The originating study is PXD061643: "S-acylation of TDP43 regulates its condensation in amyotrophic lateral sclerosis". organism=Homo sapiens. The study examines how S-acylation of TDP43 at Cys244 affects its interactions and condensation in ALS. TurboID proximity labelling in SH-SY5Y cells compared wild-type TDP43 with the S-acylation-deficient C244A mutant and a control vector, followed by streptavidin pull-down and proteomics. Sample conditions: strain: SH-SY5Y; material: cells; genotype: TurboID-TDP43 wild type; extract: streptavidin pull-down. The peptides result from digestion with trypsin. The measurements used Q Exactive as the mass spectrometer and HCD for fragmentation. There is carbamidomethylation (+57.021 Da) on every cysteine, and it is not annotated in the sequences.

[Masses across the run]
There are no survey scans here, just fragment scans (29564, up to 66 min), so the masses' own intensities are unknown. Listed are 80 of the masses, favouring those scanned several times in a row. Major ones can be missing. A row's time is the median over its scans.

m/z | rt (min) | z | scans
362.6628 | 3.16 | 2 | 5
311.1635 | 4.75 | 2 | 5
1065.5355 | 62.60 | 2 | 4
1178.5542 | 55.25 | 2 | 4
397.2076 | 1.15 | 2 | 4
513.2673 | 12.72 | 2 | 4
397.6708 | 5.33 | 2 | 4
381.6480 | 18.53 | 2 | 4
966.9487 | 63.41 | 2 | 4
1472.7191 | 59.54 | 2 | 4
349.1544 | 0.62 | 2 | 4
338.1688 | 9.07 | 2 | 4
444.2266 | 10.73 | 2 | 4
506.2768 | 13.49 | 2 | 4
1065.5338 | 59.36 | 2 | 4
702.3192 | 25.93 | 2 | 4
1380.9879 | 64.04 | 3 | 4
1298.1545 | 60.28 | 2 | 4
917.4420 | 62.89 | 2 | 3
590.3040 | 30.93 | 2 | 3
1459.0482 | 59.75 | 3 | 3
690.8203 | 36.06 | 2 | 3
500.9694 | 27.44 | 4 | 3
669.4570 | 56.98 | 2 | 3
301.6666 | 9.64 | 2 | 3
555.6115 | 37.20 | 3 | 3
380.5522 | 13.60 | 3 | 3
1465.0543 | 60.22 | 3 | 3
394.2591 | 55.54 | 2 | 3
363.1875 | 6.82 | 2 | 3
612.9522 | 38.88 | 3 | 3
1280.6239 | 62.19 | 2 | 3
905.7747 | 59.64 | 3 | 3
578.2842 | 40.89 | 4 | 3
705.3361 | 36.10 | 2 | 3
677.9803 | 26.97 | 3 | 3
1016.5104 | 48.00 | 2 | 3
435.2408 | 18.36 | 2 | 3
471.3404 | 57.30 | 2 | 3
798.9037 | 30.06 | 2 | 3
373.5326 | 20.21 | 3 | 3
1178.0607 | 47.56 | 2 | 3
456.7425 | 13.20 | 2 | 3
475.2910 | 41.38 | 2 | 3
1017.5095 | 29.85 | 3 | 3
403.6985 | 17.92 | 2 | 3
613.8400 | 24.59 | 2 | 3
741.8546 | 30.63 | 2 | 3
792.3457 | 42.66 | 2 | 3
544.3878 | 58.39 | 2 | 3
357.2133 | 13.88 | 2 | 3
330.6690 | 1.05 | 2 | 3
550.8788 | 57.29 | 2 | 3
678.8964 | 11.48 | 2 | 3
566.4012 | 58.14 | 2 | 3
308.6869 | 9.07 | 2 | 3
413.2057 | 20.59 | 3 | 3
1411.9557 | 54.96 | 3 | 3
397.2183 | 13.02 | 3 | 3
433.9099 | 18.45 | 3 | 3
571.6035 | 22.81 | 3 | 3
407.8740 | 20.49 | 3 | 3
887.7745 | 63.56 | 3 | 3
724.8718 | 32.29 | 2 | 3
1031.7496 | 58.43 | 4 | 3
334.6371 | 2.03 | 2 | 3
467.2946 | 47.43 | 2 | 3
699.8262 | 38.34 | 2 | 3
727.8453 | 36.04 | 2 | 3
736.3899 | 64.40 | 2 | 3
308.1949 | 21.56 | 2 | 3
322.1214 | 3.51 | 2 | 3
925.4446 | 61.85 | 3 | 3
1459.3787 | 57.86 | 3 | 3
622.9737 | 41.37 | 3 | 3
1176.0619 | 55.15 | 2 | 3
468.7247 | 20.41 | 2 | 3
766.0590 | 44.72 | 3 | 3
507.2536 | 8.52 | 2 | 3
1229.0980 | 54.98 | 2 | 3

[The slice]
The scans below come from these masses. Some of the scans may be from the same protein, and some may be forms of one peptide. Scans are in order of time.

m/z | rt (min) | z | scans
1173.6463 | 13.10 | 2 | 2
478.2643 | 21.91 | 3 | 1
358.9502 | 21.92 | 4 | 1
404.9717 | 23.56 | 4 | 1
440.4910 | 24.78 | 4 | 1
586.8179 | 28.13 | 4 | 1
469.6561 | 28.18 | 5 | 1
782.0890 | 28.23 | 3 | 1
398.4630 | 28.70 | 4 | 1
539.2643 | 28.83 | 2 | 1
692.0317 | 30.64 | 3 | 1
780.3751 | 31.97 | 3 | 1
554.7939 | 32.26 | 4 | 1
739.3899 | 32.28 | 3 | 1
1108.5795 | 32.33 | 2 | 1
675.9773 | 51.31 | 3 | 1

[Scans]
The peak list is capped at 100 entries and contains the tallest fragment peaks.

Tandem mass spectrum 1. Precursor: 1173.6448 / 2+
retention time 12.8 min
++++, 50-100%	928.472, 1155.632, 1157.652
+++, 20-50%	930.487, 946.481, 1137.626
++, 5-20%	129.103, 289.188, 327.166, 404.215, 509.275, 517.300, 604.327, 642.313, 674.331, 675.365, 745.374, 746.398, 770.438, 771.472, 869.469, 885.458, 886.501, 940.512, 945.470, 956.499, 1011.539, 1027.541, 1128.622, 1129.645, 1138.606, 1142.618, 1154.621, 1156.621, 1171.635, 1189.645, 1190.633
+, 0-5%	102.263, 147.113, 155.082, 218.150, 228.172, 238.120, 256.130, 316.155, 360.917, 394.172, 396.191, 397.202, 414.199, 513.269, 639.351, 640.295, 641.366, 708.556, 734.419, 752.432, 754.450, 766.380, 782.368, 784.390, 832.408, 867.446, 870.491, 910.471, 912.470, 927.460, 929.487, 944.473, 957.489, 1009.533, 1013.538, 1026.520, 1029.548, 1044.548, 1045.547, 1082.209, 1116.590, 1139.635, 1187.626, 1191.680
Peptide: STLVGHDTFTKVKPSAASIDAAK selected as M+2
How sure: weak, 60%
Competing matches: something else (weak, 40%)
From: Streptavidin (P22629, Streptomyces avidinii), a common contaminant, if the peptide is right
Interpreted peaks: 147.11 = y1, 218.15 = y2, 289.19 = y3, 404.22 = y4, 517.30 = y5, 604.33 = y6, 675.37 = y7, 746.40 = y8, 930.49 = y10, 1157.65 = y12, 1187.63 = b11, 129.10 = y1-H2O, 912.47 = y10-H2O, 1139.64 = y12-H2O, 1013.54 = y20-NH3²⁺, 238.12 = int(PSA-H2O), 256.13 = int(PSA), 327.17 = int(PSAA), 414.20 = int(PSAAS)

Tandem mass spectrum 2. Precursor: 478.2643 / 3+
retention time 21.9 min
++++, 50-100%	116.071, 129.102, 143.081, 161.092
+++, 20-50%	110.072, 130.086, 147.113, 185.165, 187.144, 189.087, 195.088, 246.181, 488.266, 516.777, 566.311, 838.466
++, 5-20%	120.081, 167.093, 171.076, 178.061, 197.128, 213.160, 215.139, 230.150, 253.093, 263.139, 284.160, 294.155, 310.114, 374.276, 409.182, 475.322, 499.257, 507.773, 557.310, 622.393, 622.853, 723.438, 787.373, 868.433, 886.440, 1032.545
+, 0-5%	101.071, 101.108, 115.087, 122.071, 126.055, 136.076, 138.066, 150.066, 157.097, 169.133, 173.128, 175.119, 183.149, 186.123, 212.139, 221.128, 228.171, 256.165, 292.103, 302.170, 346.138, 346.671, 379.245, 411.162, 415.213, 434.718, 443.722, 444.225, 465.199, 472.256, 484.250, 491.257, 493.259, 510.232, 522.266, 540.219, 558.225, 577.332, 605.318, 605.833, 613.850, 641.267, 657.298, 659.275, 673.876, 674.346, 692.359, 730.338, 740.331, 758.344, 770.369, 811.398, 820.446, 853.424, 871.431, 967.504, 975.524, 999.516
Peptide: STLVGHDTFTKVK
How sure: very strong, 99%
Competing matches: -
From: Streptavidin (P22629, Streptomyces avidinii), a common contaminant
Interpreted peaks: 147.11 = y1, 246.18 = y2, 374.28 = y3, 475.32 = y4, 622.39 = y5, 723.44 = y6, 838.47 = y7, 975.52 = y8, 488.27 = y8²⁺, 1032.55 = y9, 516.78 = y9²⁺, 566.31 = y10²⁺, 622.85 = y11²⁺, 189.09 = b2, 302.17 = b3, 811.40 = b8, 129.10 = y1-H2O, 130.09 = y1-NH3, 228.17 = y2-H2O, 507.77 = y9-H2O²⁺, 557.31 = y10-H2O²⁺, 613.85 = y11-H2O²⁺, 171.08 = b2-H2O, 284.16 = b3-H2O, 346.67 = b7-H2O²⁺, 161.09 = a2, 472.26 = p-H2O³⁺, 157.10 = int(VG), 167.09 = int(GH-CO), 185.17 = int(LV-CO), 187.14 = int(TL-CO), 195.09 = int(GH), 197.13 = int(TL-H2O), 212.14 = int(TK-H2O), 213.16 = int(LV), 215.14 = int(TL), 230.15 = int(TK), 253.09 = int(HD), 294.16 = int(VGH), 310.11 = int(GHD), 409.18 = int(VGHD), 411.16 = int(GHDT), 465.20 = int(DTFT), 101.11 = Imm-K, 110.07 = Imm-H, 120.08 = Imm-F

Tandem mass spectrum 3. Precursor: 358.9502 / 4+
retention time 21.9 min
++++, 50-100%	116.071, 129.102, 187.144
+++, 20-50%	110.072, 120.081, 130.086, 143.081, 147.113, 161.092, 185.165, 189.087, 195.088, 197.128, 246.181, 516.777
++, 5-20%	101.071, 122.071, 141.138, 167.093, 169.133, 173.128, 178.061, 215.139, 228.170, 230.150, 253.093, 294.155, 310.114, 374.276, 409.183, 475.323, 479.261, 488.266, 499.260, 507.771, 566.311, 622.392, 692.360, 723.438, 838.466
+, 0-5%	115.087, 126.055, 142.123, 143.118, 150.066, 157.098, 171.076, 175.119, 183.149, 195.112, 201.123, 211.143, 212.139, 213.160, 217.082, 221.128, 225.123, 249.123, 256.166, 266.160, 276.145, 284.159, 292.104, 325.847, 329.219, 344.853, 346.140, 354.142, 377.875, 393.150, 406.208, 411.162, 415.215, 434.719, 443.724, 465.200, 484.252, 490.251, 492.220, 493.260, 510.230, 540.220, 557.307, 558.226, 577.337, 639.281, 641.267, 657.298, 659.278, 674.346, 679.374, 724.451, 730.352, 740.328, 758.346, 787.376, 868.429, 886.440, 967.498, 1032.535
Same neutral mass as scan 2, at another charge and at about the same time. Shared peaks include that scan's y3, y4, y5, y6, y7, y8²⁺, y9²⁺ and y10²⁺.
Peptide: STLVGHDTFTKVK
How sure: very strong, 99%
Competing matches: -
From: Streptavidin (P22629, Streptomyces avidinii), a common contaminant
Interpreted peaks: 147.11 = y1, 246.18 = y2, 374.28 = y3, 475.32 = y4, 622.39 = y5, 723.44 = y6, 838.47 = y7, 488.27 = y8²⁺, 325.85 = y8³⁺, 516.78 = y9²⁺, 344.85 = y9³⁺, 566.31 = y10²⁺, 377.88 = y10³⁺, 189.09 = b2, 129.10 = y1-H2O, 130.09 = y1-NH3, 228.17 = y2-H2O, 479.26 = y8-H2O²⁺, 507.77 = y9-H2O²⁺, 557.31 = y10-H2O²⁺, 171.08 = b2-H2O, 284.16 = b3-H2O, 161.09 = a2, 294.16 = int(VGH), 310.11 = int(GHD), 329.22 = int(TKV), 354.14 = int(HDT), 409.18 = int(VGHD), 411.16 = int(GHDT), 465.20 = int(DTFT), 110.07 = Imm-H, 120.08 = Imm-F

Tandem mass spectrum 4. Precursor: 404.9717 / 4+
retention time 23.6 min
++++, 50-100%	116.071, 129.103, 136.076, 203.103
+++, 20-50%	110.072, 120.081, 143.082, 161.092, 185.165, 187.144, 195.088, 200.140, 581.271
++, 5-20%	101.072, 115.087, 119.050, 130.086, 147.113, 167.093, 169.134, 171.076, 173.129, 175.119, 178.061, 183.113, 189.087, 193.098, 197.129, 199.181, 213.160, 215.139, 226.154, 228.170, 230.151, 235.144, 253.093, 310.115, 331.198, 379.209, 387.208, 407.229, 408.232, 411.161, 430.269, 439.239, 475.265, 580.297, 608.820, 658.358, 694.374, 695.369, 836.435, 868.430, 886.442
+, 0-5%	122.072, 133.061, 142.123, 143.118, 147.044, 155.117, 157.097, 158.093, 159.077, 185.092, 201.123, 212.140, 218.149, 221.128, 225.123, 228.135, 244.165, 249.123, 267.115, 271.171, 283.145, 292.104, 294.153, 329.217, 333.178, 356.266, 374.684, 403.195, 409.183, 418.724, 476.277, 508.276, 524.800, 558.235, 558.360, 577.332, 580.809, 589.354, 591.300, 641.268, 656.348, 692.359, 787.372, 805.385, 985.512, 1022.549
Against scan 3, this peptide measures about 184.09 Da heavier. Recurring here: that scan's b2. Moved by the same mass, divided by the ion's charge: scan 3's y1 to 331.20 (y3 here), y2 to 430.27 (y4 here), y3 to 558.36 (y5 here), y7 to 1022.55 (y9 here), y8³⁺ to 387.21 (y10³⁺ here).
Peptide: STLVGHDTFTKVKPS
How sure: very strong, 99%
Competing matches: -
From: Streptavidin (P22629, Streptomyces avidinii), a common contaminant
Interpreted peaks: 203.10 = y2, 331.20 = y3, 430.27 = y4, 558.36 = y5, 1022.55 = y9, 387.21 = y10³⁺, 608.82 = y11²⁺, 658.36 = y12²⁺, 439.24 = y12³⁺, 189.09 = b2, 185.09 = y2-H2O, 157.10 = y3-H2O²⁺, 271.17 = y5-NH3²⁺, 171.08 = b2-H2O, 161.09 = a2, 310.12 = int(GHD), 329.22 = int(TKV), 356.27 = int(KVK), 409.18 = int(VGHD), 411.16 = int(GHDT), 110.07 = Imm-H, 120.08 = Imm-F

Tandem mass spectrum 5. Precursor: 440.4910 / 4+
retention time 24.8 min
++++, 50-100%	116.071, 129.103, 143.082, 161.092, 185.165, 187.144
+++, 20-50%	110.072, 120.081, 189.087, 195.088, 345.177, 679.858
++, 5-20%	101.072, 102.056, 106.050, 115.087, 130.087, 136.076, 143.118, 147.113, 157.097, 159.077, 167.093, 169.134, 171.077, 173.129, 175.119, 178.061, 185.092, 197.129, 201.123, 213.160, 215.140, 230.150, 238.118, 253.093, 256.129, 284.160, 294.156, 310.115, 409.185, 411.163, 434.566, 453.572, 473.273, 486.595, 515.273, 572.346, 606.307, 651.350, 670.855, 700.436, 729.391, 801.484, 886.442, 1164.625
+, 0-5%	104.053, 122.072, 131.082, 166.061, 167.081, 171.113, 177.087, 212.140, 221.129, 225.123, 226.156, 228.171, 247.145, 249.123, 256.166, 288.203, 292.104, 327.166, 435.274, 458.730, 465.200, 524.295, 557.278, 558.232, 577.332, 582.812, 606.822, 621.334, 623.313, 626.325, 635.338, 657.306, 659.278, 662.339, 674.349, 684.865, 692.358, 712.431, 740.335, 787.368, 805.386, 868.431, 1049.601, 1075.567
Relative to scan 4, this peptide measures about 142.08 Da heavier. The peaks in common include scan 4's b2. Moved by the same mass: that scan's y2 to 345.18 (y4 here), y3 to 473.27 (y5 here), y4 to 572.35 (y6 here), y5 to 700.44 (y7 here), y9 to 1164.63 (y11 here).
Peptide: STLVGHDTFTKVKPSAA
How sure: very strong, 99%
Competing matches: -
From: Streptavidin (P22629, Streptomyces avidinii), a common contaminant
Interpreted peaks: 161.09 = y2, 345.18 = y4, 473.27 = y5, 572.35 = y6, 700.44 = y7, 801.48 = y8, 1049.60 = y10, 1164.63 = y11, 582.81 = y11²⁺, 651.35 = y12²⁺, 434.57 = y12³⁺, 679.86 = y13²⁺, 453.57 = y13³⁺, 729.39 = y14²⁺, 486.60 = y14³⁺, 524.30 = y15³⁺, 189.09 = b2, 143.08 = y2-H2O, 327.17 = y4-H2O, 670.86 = y13-H2O²⁺, 171.08 = b2-H2O, 284.16 = b3-H2O, 238.12 = int(PSA-H2O), 256.13 = int(PSA), 294.16 = int(VGH), 310.12 = int(GHD), 409.19 = int(VGHD), 411.16 = int(GHDT), 465.20 = int(DTFT), 110.07 = Imm-H, 120.08 = Imm-F

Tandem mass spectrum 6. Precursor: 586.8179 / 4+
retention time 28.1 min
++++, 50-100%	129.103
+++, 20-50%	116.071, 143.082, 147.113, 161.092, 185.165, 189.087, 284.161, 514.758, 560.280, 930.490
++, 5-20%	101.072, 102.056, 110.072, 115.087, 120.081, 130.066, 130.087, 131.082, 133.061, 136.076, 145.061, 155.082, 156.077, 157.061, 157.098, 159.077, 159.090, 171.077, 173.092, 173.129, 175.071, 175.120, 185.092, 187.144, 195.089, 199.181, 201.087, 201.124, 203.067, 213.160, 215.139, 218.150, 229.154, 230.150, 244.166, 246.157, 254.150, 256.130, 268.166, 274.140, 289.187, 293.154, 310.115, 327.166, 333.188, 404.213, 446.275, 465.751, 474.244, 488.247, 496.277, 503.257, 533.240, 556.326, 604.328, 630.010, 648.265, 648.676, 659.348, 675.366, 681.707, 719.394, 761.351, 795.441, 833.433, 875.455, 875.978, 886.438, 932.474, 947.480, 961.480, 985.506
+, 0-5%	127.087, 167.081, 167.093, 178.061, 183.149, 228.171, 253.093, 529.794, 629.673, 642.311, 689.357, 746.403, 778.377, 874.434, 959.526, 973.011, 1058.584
Against scan 5, the neutral mass is about 585.31 Da heavier. Shared peaks include scan 5's b2. Shifted by that mass, divided by the ion's charge: that scan's y2 to 746.40 (y8 here), y4 to 930.49 (y10 here), y5 to 1058.58 (y11 here), y12³⁺ to 629.67 (y18³⁺ here), y13³⁺ to 648.68 (y19³⁺ here).
Peptide: STLVGHDTFTKVKPSAASIDAAK
How sure: very strong, 99%
Competing matches: -
From: Streptavidin (P22629, Streptomyces avidinii), a common contaminant
Interpreted peaks: 147.11 = y1, 218.15 = y2, 289.19 = y3, 404.21 = y4, 604.33 = y6, 675.37 = y7, 746.40 = y8, 833.43 = y9, 930.49 = y10, 465.75 = y10²⁺, 1058.58 = y11, 529.79 = y11²⁺, 629.67 = y18³⁺, 648.68 = y19³⁺, 681.71 = y20³⁺, 719.39 = y21³⁺, 189.09 = b2, 129.10 = y1-H2O, 130.09 = y1-NH3, 201.12 = y2-NH3, 171.08 = b2-H2O, 284.16 = b3-H2O, 161.09 = a2, 256.13 = int(PSA), 310.12 = int(GHD), 327.17 = int(PSAA), 110.07 = Imm-H, 120.08 = Imm-F, 630.01 = y18³⁺ 13C

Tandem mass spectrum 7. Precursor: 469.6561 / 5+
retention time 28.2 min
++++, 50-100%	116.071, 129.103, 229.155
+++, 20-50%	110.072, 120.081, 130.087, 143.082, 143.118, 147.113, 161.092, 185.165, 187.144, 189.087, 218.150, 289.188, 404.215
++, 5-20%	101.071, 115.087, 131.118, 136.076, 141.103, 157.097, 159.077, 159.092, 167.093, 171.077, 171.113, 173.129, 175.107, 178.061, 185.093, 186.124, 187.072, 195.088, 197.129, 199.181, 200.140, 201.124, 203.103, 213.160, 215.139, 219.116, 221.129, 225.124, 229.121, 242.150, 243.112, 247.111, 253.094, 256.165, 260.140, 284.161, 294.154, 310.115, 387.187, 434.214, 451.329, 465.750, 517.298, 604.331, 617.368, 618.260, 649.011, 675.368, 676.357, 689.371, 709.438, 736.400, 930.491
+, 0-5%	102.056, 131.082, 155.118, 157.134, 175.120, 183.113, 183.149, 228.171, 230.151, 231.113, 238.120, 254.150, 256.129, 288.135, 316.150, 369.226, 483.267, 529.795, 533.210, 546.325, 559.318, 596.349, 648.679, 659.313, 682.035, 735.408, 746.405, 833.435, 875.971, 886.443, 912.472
The same neutral mass as scan 6, in a different charge state and at about the same time. Recurring here: scan 6's y6, y7, y8, y9, y10, y10²⁺, y11²⁺ and y19³⁺.
Peptide: STLVGHDTFTKVKPSAASIDAAK
How sure: very strong, 99%
Competing matches: -
From: Streptavidin (P22629, Streptomyces avidinii), a common contaminant
Interpreted peaks: 147.11 = y1, 218.15 = y2, 289.19 = y3, 404.22 = y4, 517.30 = y5, 604.33 = y6, 675.37 = y7, 746.41 = y8, 833.44 = y9, 930.49 = y10, 465.75 = y10²⁺, 529.80 = y11²⁺, 648.68 = y19³⁺, 189.09 = b2, 129.10 = y1-H2O, 130.09 = y1-NH3, 200.14 = y2-H2O, 201.12 = y2-NH3, 387.19 = y4-NH3, 294.15 = y6-NH3²⁺, 912.47 = y10-H2O, 171.08 = b2-H2O, 284.16 = b3-H2O, 161.09 = a2, 238.12 = int(PSA-H2O), 256.13 = int(PSA), 310.12 = int(GHD), 316.15 = int(SID), 110.07 = Imm-H, 120.08 = Imm-F, 649.01 = y19³⁺ 13C

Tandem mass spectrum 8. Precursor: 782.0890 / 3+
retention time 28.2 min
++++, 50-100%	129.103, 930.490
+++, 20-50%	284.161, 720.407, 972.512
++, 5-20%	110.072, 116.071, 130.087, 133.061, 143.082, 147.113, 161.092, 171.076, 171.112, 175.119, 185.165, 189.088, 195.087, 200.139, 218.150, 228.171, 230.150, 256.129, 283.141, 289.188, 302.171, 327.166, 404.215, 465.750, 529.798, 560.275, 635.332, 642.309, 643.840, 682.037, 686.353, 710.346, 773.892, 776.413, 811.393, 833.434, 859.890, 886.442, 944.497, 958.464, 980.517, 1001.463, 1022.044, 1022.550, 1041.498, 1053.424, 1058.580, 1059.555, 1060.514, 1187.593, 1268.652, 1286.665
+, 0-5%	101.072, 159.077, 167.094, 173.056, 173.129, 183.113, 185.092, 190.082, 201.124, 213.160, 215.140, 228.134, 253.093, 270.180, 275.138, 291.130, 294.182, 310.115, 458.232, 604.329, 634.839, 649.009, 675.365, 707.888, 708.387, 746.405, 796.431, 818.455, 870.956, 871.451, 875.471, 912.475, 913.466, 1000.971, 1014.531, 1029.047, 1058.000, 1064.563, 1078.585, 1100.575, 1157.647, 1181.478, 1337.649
The same neutral mass as scan 7, at another charge and at about the same time. The peaks in common include that scan's y4, y6, y7, y8, y9, y10, y10²⁺ and y11²⁺.
Peptide: STLVGHDTFTKVKPSAASIDAAK
How sure: very strong, 99%
Competing matches: -
From: Streptavidin (P22629, Streptomyces avidinii), a common contaminant
Interpreted peaks: 147.11 = y1, 218.15 = y2, 289.19 = y3, 404.22 = y4, 604.33 = y6, 675.37 = y7, 746.41 = y8, 833.43 = y9, 930.49 = y10, 465.75 = y10²⁺, 1058.58 = y11, 529.80 = y11²⁺, 1157.65 = y12, 875.47 = y17²⁺, 972.51 = y19²⁺, 1022.04 = y20²⁺, 1078.59 = y21²⁺, 189.09 = b2, 302.17 = b3, 710.35 = b7, 811.39 = b8, 958.46 = b9, 1187.59 = b11, 1286.67 = b12, 643.84 = b12²⁺, 707.89 = b13²⁺, 870.96 = b17²⁺, 129.10 = y1-H2O, 130.09 = y1-NH3, 200.14 = y2-H2O, 201.12 = y2-NH3, 912.48 = y10-H2O, 913.47 = y10-NH3, 171.08 = b2-H2O, 284.16 = b3-H2O, 1041.50 = b10-H2O, 1268.65 = b12-H2O, 634.84 = b12-H2O²⁺, 635.33 = b12-NH3²⁺, 161.09 = a2, 776.41 = p-NH3³⁺, 143.08 = int(AA), 159.08 = int(SA), 167.09 = int(GH-CO), 185.09 = int(PS), 185.17 = int(LV-CO), 195.09 = int(GH), 213.16 = int(LV), 215.14 = int(TL), 228.17 = int(KV), 230.15 = int(TK), 253.09 = int(HD), 256.13 = int(PSA), 270.18 = int(LVG), 310.12 = int(GHD), 327.17 = int(PSAA), 110.07 = Imm-H, 708.39 = b13²⁺ 13C, 871.45 = b17²⁺ 13C, 1022.55 = y20²⁺ 13C

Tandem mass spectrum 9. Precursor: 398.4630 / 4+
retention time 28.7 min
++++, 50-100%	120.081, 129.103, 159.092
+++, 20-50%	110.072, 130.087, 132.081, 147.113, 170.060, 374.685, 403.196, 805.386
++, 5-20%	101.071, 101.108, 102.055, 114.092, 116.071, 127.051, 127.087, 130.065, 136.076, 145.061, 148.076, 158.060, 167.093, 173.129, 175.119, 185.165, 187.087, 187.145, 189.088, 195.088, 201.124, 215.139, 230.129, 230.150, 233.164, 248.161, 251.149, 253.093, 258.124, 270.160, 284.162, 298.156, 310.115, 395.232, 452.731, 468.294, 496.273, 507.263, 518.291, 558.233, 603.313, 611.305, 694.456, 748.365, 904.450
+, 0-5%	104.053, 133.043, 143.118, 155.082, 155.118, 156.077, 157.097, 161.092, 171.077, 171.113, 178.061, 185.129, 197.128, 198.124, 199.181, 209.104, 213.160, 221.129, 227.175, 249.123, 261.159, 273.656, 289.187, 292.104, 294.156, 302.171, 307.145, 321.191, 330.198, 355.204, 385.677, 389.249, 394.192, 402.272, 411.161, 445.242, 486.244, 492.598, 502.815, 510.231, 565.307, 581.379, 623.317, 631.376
Peptide: AWKSTLVGHDTFTK
How sure: very strong, 98%
Competing matches: -
From: Streptavidin (P22629, Streptomyces avidinii), a common contaminant
Interpreted peaks: 147.11 = y1, 248.16 = y2, 395.23 = y3, 496.27 = y4, 611.31 = y5, 748.37 = y6, 374.69 = y6²⁺, 805.39 = y7, 403.20 = y7²⁺, 904.45 = y8, 452.73 = y8²⁺, 603.31 = y11²⁺, 445.24 = y12³⁺, 258.12 = b2, 129.10 = y1-H2O, 130.09 = y1-NH3, 230.15 = y2-H2O, 116.07 = y2-NH3²⁺, 394.19 = y7-H2O²⁺, 230.13 = a2, 157.10 = int(VG), 161.09 = int(ST-CO), 167.09 = int(GH-CO), 171.08 = int(ST-H2O), 185.17 = int(LV-CO), 187.15 = int(TL-CO), 189.09 = int(ST), 195.09 = int(GH), 197.13 = int(TL-H2O), 213.16 = int(LV), 215.14 = int(TL), 221.13 = int(TF-CO), 249.12 = int(TF), 253.09 = int(HD), 284.16 = int(STL-H2O), 294.16 = int(VGH), 302.17 = int(STL), 310.12 = int(GHD), 411.16 = int(GHDT), 101.11 = Imm-K, 110.07 = Imm-H, 120.08 = Imm-F, 159.09 = Imm-W

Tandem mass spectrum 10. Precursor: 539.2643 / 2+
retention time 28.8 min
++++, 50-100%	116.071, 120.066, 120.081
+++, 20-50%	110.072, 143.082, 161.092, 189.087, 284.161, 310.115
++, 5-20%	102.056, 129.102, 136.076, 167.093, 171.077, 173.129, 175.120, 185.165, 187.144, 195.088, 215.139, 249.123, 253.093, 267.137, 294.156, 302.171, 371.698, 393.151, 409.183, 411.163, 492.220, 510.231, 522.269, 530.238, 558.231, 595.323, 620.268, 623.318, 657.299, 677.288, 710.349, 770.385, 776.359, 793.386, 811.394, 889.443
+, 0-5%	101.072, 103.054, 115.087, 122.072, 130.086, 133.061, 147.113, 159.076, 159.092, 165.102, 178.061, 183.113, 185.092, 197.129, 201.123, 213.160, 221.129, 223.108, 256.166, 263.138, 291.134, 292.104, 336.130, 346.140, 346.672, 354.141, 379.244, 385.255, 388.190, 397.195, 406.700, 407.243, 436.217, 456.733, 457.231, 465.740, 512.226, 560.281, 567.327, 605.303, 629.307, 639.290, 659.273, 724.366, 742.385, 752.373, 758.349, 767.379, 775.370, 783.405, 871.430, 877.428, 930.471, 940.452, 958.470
Compared with scan 2, the neutral mass is about 355.26 Da lighter. The peaks in common include that scan's b2, b3 and b8. Moved by the same mass: scan 2's y4 to 120.07 (y1 here), y5 to 267.14 (y2 here), y8 to 620.27 (y5 here), y9 to 677.29 (y6 here).
Peptide: STLVGHDTFT
How sure: very strong, 99%
Competing matches: -
From: Streptavidin (P22629, Streptomyces avidinii), a common contaminant
Interpreted peaks: 120.07 = y1, 267.14 = y2, 620.27 = y5, 677.29 = y6, 776.36 = y7, 889.44 = y8, 189.09 = b2, 302.17 = b3, 595.32 = b6, 710.35 = b7, 811.39 = b8, 958.47 = b9, 102.06 = y1-H2O, 249.12 = y2-H2O, 659.27 = y6-H2O, 758.35 = y7-H2O, 871.43 = y8-H2O, 436.22 = y8-H2O²⁺, 171.08 = b2-H2O, 284.16 = b3-H2O, 346.67 = b7-H2O²⁺, 793.39 = b8-H2O, 397.20 = b8-H2O²⁺, 940.45 = b9-H2O, 161.09 = a2, 567.33 = a6, 783.41 = a8, 930.47 = a9, 167.09 = int(GH-CO), 185.17 = int(LV-CO), 187.14 = int(TL-CO), 195.09 = int(GH), 197.13 = int(TL-H2O), 213.16 = int(LV), 215.14 = int(TL), 253.09 = int(HD), 294.16 = int(VGH), 310.12 = int(GHD), 336.13 = int(HDT-H2O), 354.14 = int(HDT), 407.24 = int(LVGH), 409.18 = int(VGHD), 411.16 = int(GHDT), 110.07 = Imm-H, 120.08 = Imm-F

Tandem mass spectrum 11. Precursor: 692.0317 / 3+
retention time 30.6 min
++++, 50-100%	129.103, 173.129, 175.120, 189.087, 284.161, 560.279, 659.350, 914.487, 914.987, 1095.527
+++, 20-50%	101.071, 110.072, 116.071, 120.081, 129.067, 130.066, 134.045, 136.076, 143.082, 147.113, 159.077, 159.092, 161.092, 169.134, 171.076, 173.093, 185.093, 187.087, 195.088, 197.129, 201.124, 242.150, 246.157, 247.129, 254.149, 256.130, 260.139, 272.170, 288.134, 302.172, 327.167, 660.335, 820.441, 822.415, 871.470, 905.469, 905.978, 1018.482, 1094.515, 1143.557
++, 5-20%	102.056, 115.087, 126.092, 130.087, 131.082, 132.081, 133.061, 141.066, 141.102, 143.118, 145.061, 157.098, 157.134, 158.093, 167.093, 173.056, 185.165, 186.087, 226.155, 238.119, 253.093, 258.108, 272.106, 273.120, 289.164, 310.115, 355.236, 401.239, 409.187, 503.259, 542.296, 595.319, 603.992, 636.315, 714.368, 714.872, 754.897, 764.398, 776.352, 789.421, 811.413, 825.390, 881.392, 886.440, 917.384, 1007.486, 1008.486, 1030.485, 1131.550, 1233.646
Relative to scan 7, this peptide measures about 270.17 Da lighter. Shared peaks include scan 7's b2. Moved by the same mass: that scan's y4 to 134.05 (y1 here), y5 to 247.13 (y2 here).
Peptide: STLVGHDTFTKVKPSAASID
How sure: moderate, 70%
Competing matches: something else (very weak, 30%)
From: Streptavidin (P22629, Streptomyces avidinii), a common contaminant, if the peptide is right
Interpreted peaks: 134.05 = y1, 247.13 = y2, 189.09 = b2, 302.17 = b3, 401.24 = b4, 595.32 = b6, 914.49 = b18²⁺, 171.08 = b2-H2O, 284.16 = b3-H2O, 905.98 = b18-NH3²⁺, 161.09 = a2, 238.12 = int(PSA-H2O), 256.13 = int(PSA), 310.12 = int(GHD), 327.17 = int(PSAA), 409.19 = int(VGHD), 110.07 = Imm-H, 120.08 = Imm-F, 914.99 = b18²⁺ 13C

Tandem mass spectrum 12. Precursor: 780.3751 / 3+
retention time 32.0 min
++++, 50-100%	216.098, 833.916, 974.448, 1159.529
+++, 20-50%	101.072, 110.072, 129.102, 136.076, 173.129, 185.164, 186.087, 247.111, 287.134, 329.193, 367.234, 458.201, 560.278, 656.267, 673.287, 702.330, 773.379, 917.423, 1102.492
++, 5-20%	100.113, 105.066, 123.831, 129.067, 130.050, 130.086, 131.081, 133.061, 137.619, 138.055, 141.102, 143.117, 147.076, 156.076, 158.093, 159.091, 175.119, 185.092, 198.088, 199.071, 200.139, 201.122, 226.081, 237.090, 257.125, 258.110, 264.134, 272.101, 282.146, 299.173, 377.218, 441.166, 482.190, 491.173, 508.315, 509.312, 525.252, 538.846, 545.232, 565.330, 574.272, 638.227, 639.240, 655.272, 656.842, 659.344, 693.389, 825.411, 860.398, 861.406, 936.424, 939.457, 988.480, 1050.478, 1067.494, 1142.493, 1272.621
Peptide: SQASGNQPPSILGQGGSAQNMGPR
How sure: very strong, 99%
Competing matches: -
From: Nuclear receptor coactivator 5 (NCOA5, Q9HCD5)
Interpreted peaks: 175.12 = y1, 329.19 = y3, 574.27 = y5, 702.33 = y6, 773.38 = y7, 860.40 = y8, 917.42 = y9, 974.45 = y10, 1102.49 = y11, 1159.53 = y12, 1272.62 = y13, 833.92 = y17²⁺, 216.10 = b2, 287.13 = b3, 545.23 = b6, 673.29 = b7, 1067.49 = b11, 158.09 = y1-NH3, 1142.49 = y12-NH3, 825.41 = y17-NH3²⁺, 198.09 = b2-H2O, 199.07 = b2-NH3, 655.27 = b7-H2O, 656.27 = b7-NH3, 936.42 = b10-H2O, 1050.48 = b11-NH3, 173.13 = int(SI-CO), 185.09 = int(PS), 186.09 = int(GQ), 201.12 = int(SI), 264.13 = int(PPS-H2O), 282.15 = int(PPS), 299.17 = int(LGQ), 508.32 = int(PPSIL), 565.33 = int(PPSILG), 101.07 = Imm-Q, 861.41 = y8 13C

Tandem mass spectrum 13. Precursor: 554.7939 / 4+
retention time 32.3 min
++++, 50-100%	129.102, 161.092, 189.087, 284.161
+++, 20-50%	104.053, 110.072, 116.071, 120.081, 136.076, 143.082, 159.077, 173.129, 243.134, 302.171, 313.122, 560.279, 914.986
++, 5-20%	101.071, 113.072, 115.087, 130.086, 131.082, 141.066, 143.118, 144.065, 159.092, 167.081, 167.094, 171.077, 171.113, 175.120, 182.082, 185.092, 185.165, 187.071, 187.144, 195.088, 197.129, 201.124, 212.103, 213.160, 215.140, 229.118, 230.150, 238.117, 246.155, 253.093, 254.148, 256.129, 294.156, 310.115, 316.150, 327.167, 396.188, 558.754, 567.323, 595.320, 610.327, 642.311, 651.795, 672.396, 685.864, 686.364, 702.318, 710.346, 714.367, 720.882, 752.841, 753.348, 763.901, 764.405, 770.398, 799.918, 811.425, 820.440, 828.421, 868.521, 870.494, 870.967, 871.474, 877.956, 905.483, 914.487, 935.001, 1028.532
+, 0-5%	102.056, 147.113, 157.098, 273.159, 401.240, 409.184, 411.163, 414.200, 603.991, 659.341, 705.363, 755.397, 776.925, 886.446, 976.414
Compared with scan 8, this peptide measures about 128.10 Da lighter. Shared peaks include scan 8's b2, b3, b7 and b17²⁺. Moved by the same mass, divided by the ion's charge: that scan's y3 to 161.09 (y2 here), y17²⁺ to 811.43 (y16²⁺ here).
Peptide: STLVGHDTFTKVKPSAASIDAA
How sure: strong, 90%
Competing matches: -
From: Streptavidin (P22629, Streptomyces avidinii), a common contaminant
Interpreted peaks: 161.09 = y2, 811.43 = y16²⁺, 189.09 = b2, 302.17 = b3, 401.24 = b4, 595.32 = b6, 710.35 = b7, 870.97 = b17²⁺, 914.49 = b18²⁺, 1028.53 = b20²⁺, 143.08 = y2-H2O, 171.08 = b2-H2O, 284.16 = b3-H2O, 905.48 = b18-H2O²⁺, 567.32 = a6, 238.12 = int(PSA-H2O), 256.13 = int(PSA), 294.16 = int(VGH), 310.12 = int(GHD), 316.15 = int(SID), 327.17 = int(PSAA), 409.18 = int(VGHD), 411.16 = int(GHDT), 414.20 = int(PSAAS), 110.07 = Imm-H, 120.08 = Imm-F, 871.47 = b17²⁺ 13C, 914.99 = b18²⁺ 13C

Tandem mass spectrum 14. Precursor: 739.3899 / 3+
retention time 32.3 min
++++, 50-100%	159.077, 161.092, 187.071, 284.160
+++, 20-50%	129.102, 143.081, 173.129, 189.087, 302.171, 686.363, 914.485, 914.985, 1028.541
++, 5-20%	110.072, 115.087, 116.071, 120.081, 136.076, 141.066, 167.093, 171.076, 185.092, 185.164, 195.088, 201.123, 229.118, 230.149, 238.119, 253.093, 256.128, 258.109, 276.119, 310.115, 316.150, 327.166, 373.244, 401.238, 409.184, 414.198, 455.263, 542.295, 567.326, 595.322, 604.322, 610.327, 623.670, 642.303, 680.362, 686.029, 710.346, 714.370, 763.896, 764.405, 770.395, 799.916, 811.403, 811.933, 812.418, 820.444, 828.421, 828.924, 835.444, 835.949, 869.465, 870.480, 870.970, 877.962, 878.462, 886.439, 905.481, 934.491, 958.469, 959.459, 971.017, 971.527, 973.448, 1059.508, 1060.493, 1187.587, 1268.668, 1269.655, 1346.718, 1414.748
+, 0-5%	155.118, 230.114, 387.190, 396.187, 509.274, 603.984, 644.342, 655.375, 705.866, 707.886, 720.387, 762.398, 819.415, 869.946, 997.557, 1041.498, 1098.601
Same neutral mass as scan 13, in a different charge state and at about the same time. The peaks in common include scan 13's b3, b4, b6, b7, b17²⁺, b18²⁺, b20²⁺ and y2.
Peptide: STLVGHDTFTKVKPSAASIDAA
How sure: very strong, 99%
Competing matches: -
From: Streptavidin (P22629, Streptomyces avidinii), a common contaminant
Interpreted peaks: 161.09 = y2, 276.12 = y3, 189.09 = b2, 302.17 = b3, 401.24 = b4, 595.32 = b6, 710.35 = b7, 811.40 = b8, 958.47 = b9, 1059.51 = b10, 1187.59 = b11, 1414.75 = b13, 707.89 = b13²⁺, 799.92 = b15²⁺, 835.44 = b16²⁺, 870.97 = b17²⁺, 914.49 = b18²⁺, 971.02 = b19²⁺, 1028.54 = b20²⁺, 143.08 = y2-H2O, 258.11 = y3-H2O, 171.08 = b2-H2O, 284.16 = b3-H2O, 1041.50 = b10-H2O, 1268.67 = b12-H2O, 1269.66 = b12-NH3, 905.48 = b18-H2O²⁺, 373.24 = a4, 567.33 = a6, 230.11 = int(SAA), 238.12 = int(PSA-H2O), 256.13 = int(PSA), 310.12 = int(GHD), 316.15 = int(SID), 327.17 = int(PSAA), 387.19 = int(ASID), 409.18 = int(VGHD), 414.20 = int(PSAAS), 110.07 = Imm-H, 120.08 = Imm-F, 835.95 = b16²⁺ 13C, 914.99 = b18²⁺ 13C, 971.53 = b19²⁺ 13C

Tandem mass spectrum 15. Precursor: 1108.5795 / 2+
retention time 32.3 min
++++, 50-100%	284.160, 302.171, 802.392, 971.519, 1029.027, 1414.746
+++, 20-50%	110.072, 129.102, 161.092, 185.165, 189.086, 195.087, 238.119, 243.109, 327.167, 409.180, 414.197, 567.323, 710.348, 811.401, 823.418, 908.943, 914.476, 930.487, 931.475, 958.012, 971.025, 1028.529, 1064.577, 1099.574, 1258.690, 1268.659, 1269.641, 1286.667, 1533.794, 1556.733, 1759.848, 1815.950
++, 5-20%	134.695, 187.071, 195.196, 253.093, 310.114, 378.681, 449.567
Same neutral mass as scan 13, in a different charge state and at about the same time. Shared peaks include that scan's b2, b3, b7, b18²⁺, b20²⁺ and y2.
Peptide: STLVGHDTFTKVKPSAASIDAA
How sure: very strong, 99%
Competing matches: -
From: Streptavidin (P22629, Streptomyces avidinii), a common contaminant
Interpreted peaks: 161.09 = y2, 802.39 = y9, 930.49 = y10, 1258.69 = y13, 1815.95 = y18, 958.01 = y19²⁺, 189.09 = b2, 302.17 = b3, 710.35 = b7, 811.40 = b8, 1286.67 = b12, 1414.75 = b13, 914.48 = b18²⁺, 971.03 = b19²⁺, 1028.53 = b20²⁺, 284.16 = b3-H2O, 1268.66 = b12-H2O, 1269.64 = b12-NH3, 1099.57 = p-H2O²⁺, 187.07 = int(DA), 195.09 = int(GH), 253.09 = int(HD), 310.11 = int(GHD), 327.17 = int(PSAA), 409.18 = int(VGHD), 414.20 = int(PSAAS), 110.07 = Imm-H, 971.52 = b19²⁺ 13C, 1029.03 = b20²⁺ 13C

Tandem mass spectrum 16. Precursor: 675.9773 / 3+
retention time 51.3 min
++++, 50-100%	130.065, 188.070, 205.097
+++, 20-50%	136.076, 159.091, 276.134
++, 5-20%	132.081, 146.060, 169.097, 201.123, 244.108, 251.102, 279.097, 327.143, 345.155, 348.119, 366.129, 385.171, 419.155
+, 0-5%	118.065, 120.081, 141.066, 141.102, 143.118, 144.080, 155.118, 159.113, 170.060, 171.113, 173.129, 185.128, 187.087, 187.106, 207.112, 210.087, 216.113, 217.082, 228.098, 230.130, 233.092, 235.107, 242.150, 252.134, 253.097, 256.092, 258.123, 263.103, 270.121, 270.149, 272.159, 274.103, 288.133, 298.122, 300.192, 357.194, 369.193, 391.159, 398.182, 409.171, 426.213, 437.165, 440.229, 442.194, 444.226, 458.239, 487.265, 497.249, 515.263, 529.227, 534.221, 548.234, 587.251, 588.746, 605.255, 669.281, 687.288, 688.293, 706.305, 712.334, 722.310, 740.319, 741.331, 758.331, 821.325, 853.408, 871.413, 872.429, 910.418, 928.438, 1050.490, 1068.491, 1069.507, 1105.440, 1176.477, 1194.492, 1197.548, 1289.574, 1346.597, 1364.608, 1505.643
Peptide: YDSAPATDGSGTALGWTVAW
How sure: very strong, 99%
Competing matches: -
From: Streptavidin (P22629, Streptomyces avidinii), a common contaminant
Interpreted peaks: 205.10 = y1, 276.13 = y2, 279.10 = b2, 366.13 = b3, 437.17 = b4, 534.22 = b5, 605.26 = b6, 706.31 = b7, 821.33 = b8, 1194.49 = b13, 187.09 = y1-H2O, 258.12 = y2-H2O, 357.19 = y3-H2O, 458.24 = y4-H2O, 348.12 = b3-H2O, 419.16 = b4-H2O, 688.29 = b7-H2O, 1105.44 = b12-H2O, 1176.48 = b13-H2O, 251.10 = a2, 409.17 = a4, 141.10 = int(AP-CO), 143.12 = int(LG-CO), 169.10 = int(AP), 171.11 = int(LG), 173.13 = int(TV-CO), 185.13 = int(AL), 201.12 = int(TV), 216.11 = int(GW-CO), 217.08 = int(TD), 242.15 = int(ALG), 244.11 = int(GW), 256.09 = int(DSA-H2O), 270.12 = int(WT-H2O), 272.16 = int(TVA), 274.10 = int(DSA), 288.13 = int(WT), 327.14 = int(GWT-H2O), 345.16 = int(GWT), 385.17 = int(PATD), 442.19 = int(PATDG), 444.23 = int(GWTV), 529.23 = int(PATDGS), 136.08 = Imm-Y, 159.09 = Imm-W

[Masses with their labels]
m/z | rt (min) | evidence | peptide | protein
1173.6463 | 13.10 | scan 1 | STLVGHDTFTKVKPSAASIDAAK selected as M+2 (uncertain) | Streptavidin (P22629) of Streptomyces avidinii, a contaminant, if the peptide is right
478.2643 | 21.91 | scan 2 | STLVGHDTFTKVK | Streptavidin (P22629) of Streptomyces avidinii, a contaminant
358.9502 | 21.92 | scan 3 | STLVGHDTFTKVK | Streptavidin (P22629) of Streptomyces avidinii, a contaminant
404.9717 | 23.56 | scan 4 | STLVGHDTFTKVKPS | Streptavidin (P22629) of Streptomyces avidinii, a contaminant
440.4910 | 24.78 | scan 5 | STLVGHDTFTKVKPSAA | Streptavidin (P22629) of Streptomyces avidinii, a contaminant
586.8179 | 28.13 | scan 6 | STLVGHDTFTKVKPSAASIDAAK | Streptavidin (P22629) of Streptomyces avidinii, a contaminant
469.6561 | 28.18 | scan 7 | STLVGHDTFTKVKPSAASIDAAK | Streptavidin (P22629) of Streptomyces avidinii, a contaminant
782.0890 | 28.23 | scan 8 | STLVGHDTFTKVKPSAASIDAAK | Streptavidin (P22629) of Streptomyces avidinii, a contaminant
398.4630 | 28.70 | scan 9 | AWKSTLVGHDTFTK | Streptavidin (P22629) of Streptomyces avidinii, a contaminant
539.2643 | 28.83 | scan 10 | STLVGHDTFT | Streptavidin (P22629) of Streptomyces avidinii, a contaminant
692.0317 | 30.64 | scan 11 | STLVGHDTFTKVKPSAASID (uncertain) | Streptavidin (P22629) of Streptomyces avidinii, a contaminant, if the peptide is right
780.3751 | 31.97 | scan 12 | SQASGNQPPSILGQGGSAQNMGPR | NCOA5
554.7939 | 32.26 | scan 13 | STLVGHDTFTKVKPSAASIDAA | Streptavidin (P22629) of Streptomyces avidinii, a contaminant
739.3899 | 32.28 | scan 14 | STLVGHDTFTKVKPSAASIDAA | Streptavidin (P22629) of Streptomyces avidinii, a contaminant
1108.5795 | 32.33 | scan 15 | STLVGHDTFTKVKPSAASIDAA | Streptavidin (P22629) of Streptomyces avidinii, a contaminant
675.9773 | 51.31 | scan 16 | YDSAPATDGSGTALGWTVAW | Streptavidin (P22629) of Streptomyces avidinii, a contaminant

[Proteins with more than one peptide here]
- Scans 2, 3, 4, 5, 6, 7, 8, 9, 10, 13, 14, 15 and 16: 8 peptides of Streptavidin (P22629, Streptomyces avidinii), a common contaminant. These scans cover residues 84-103 and 143-168 of its 183 residues. Scans 1 and 11 may belong here too.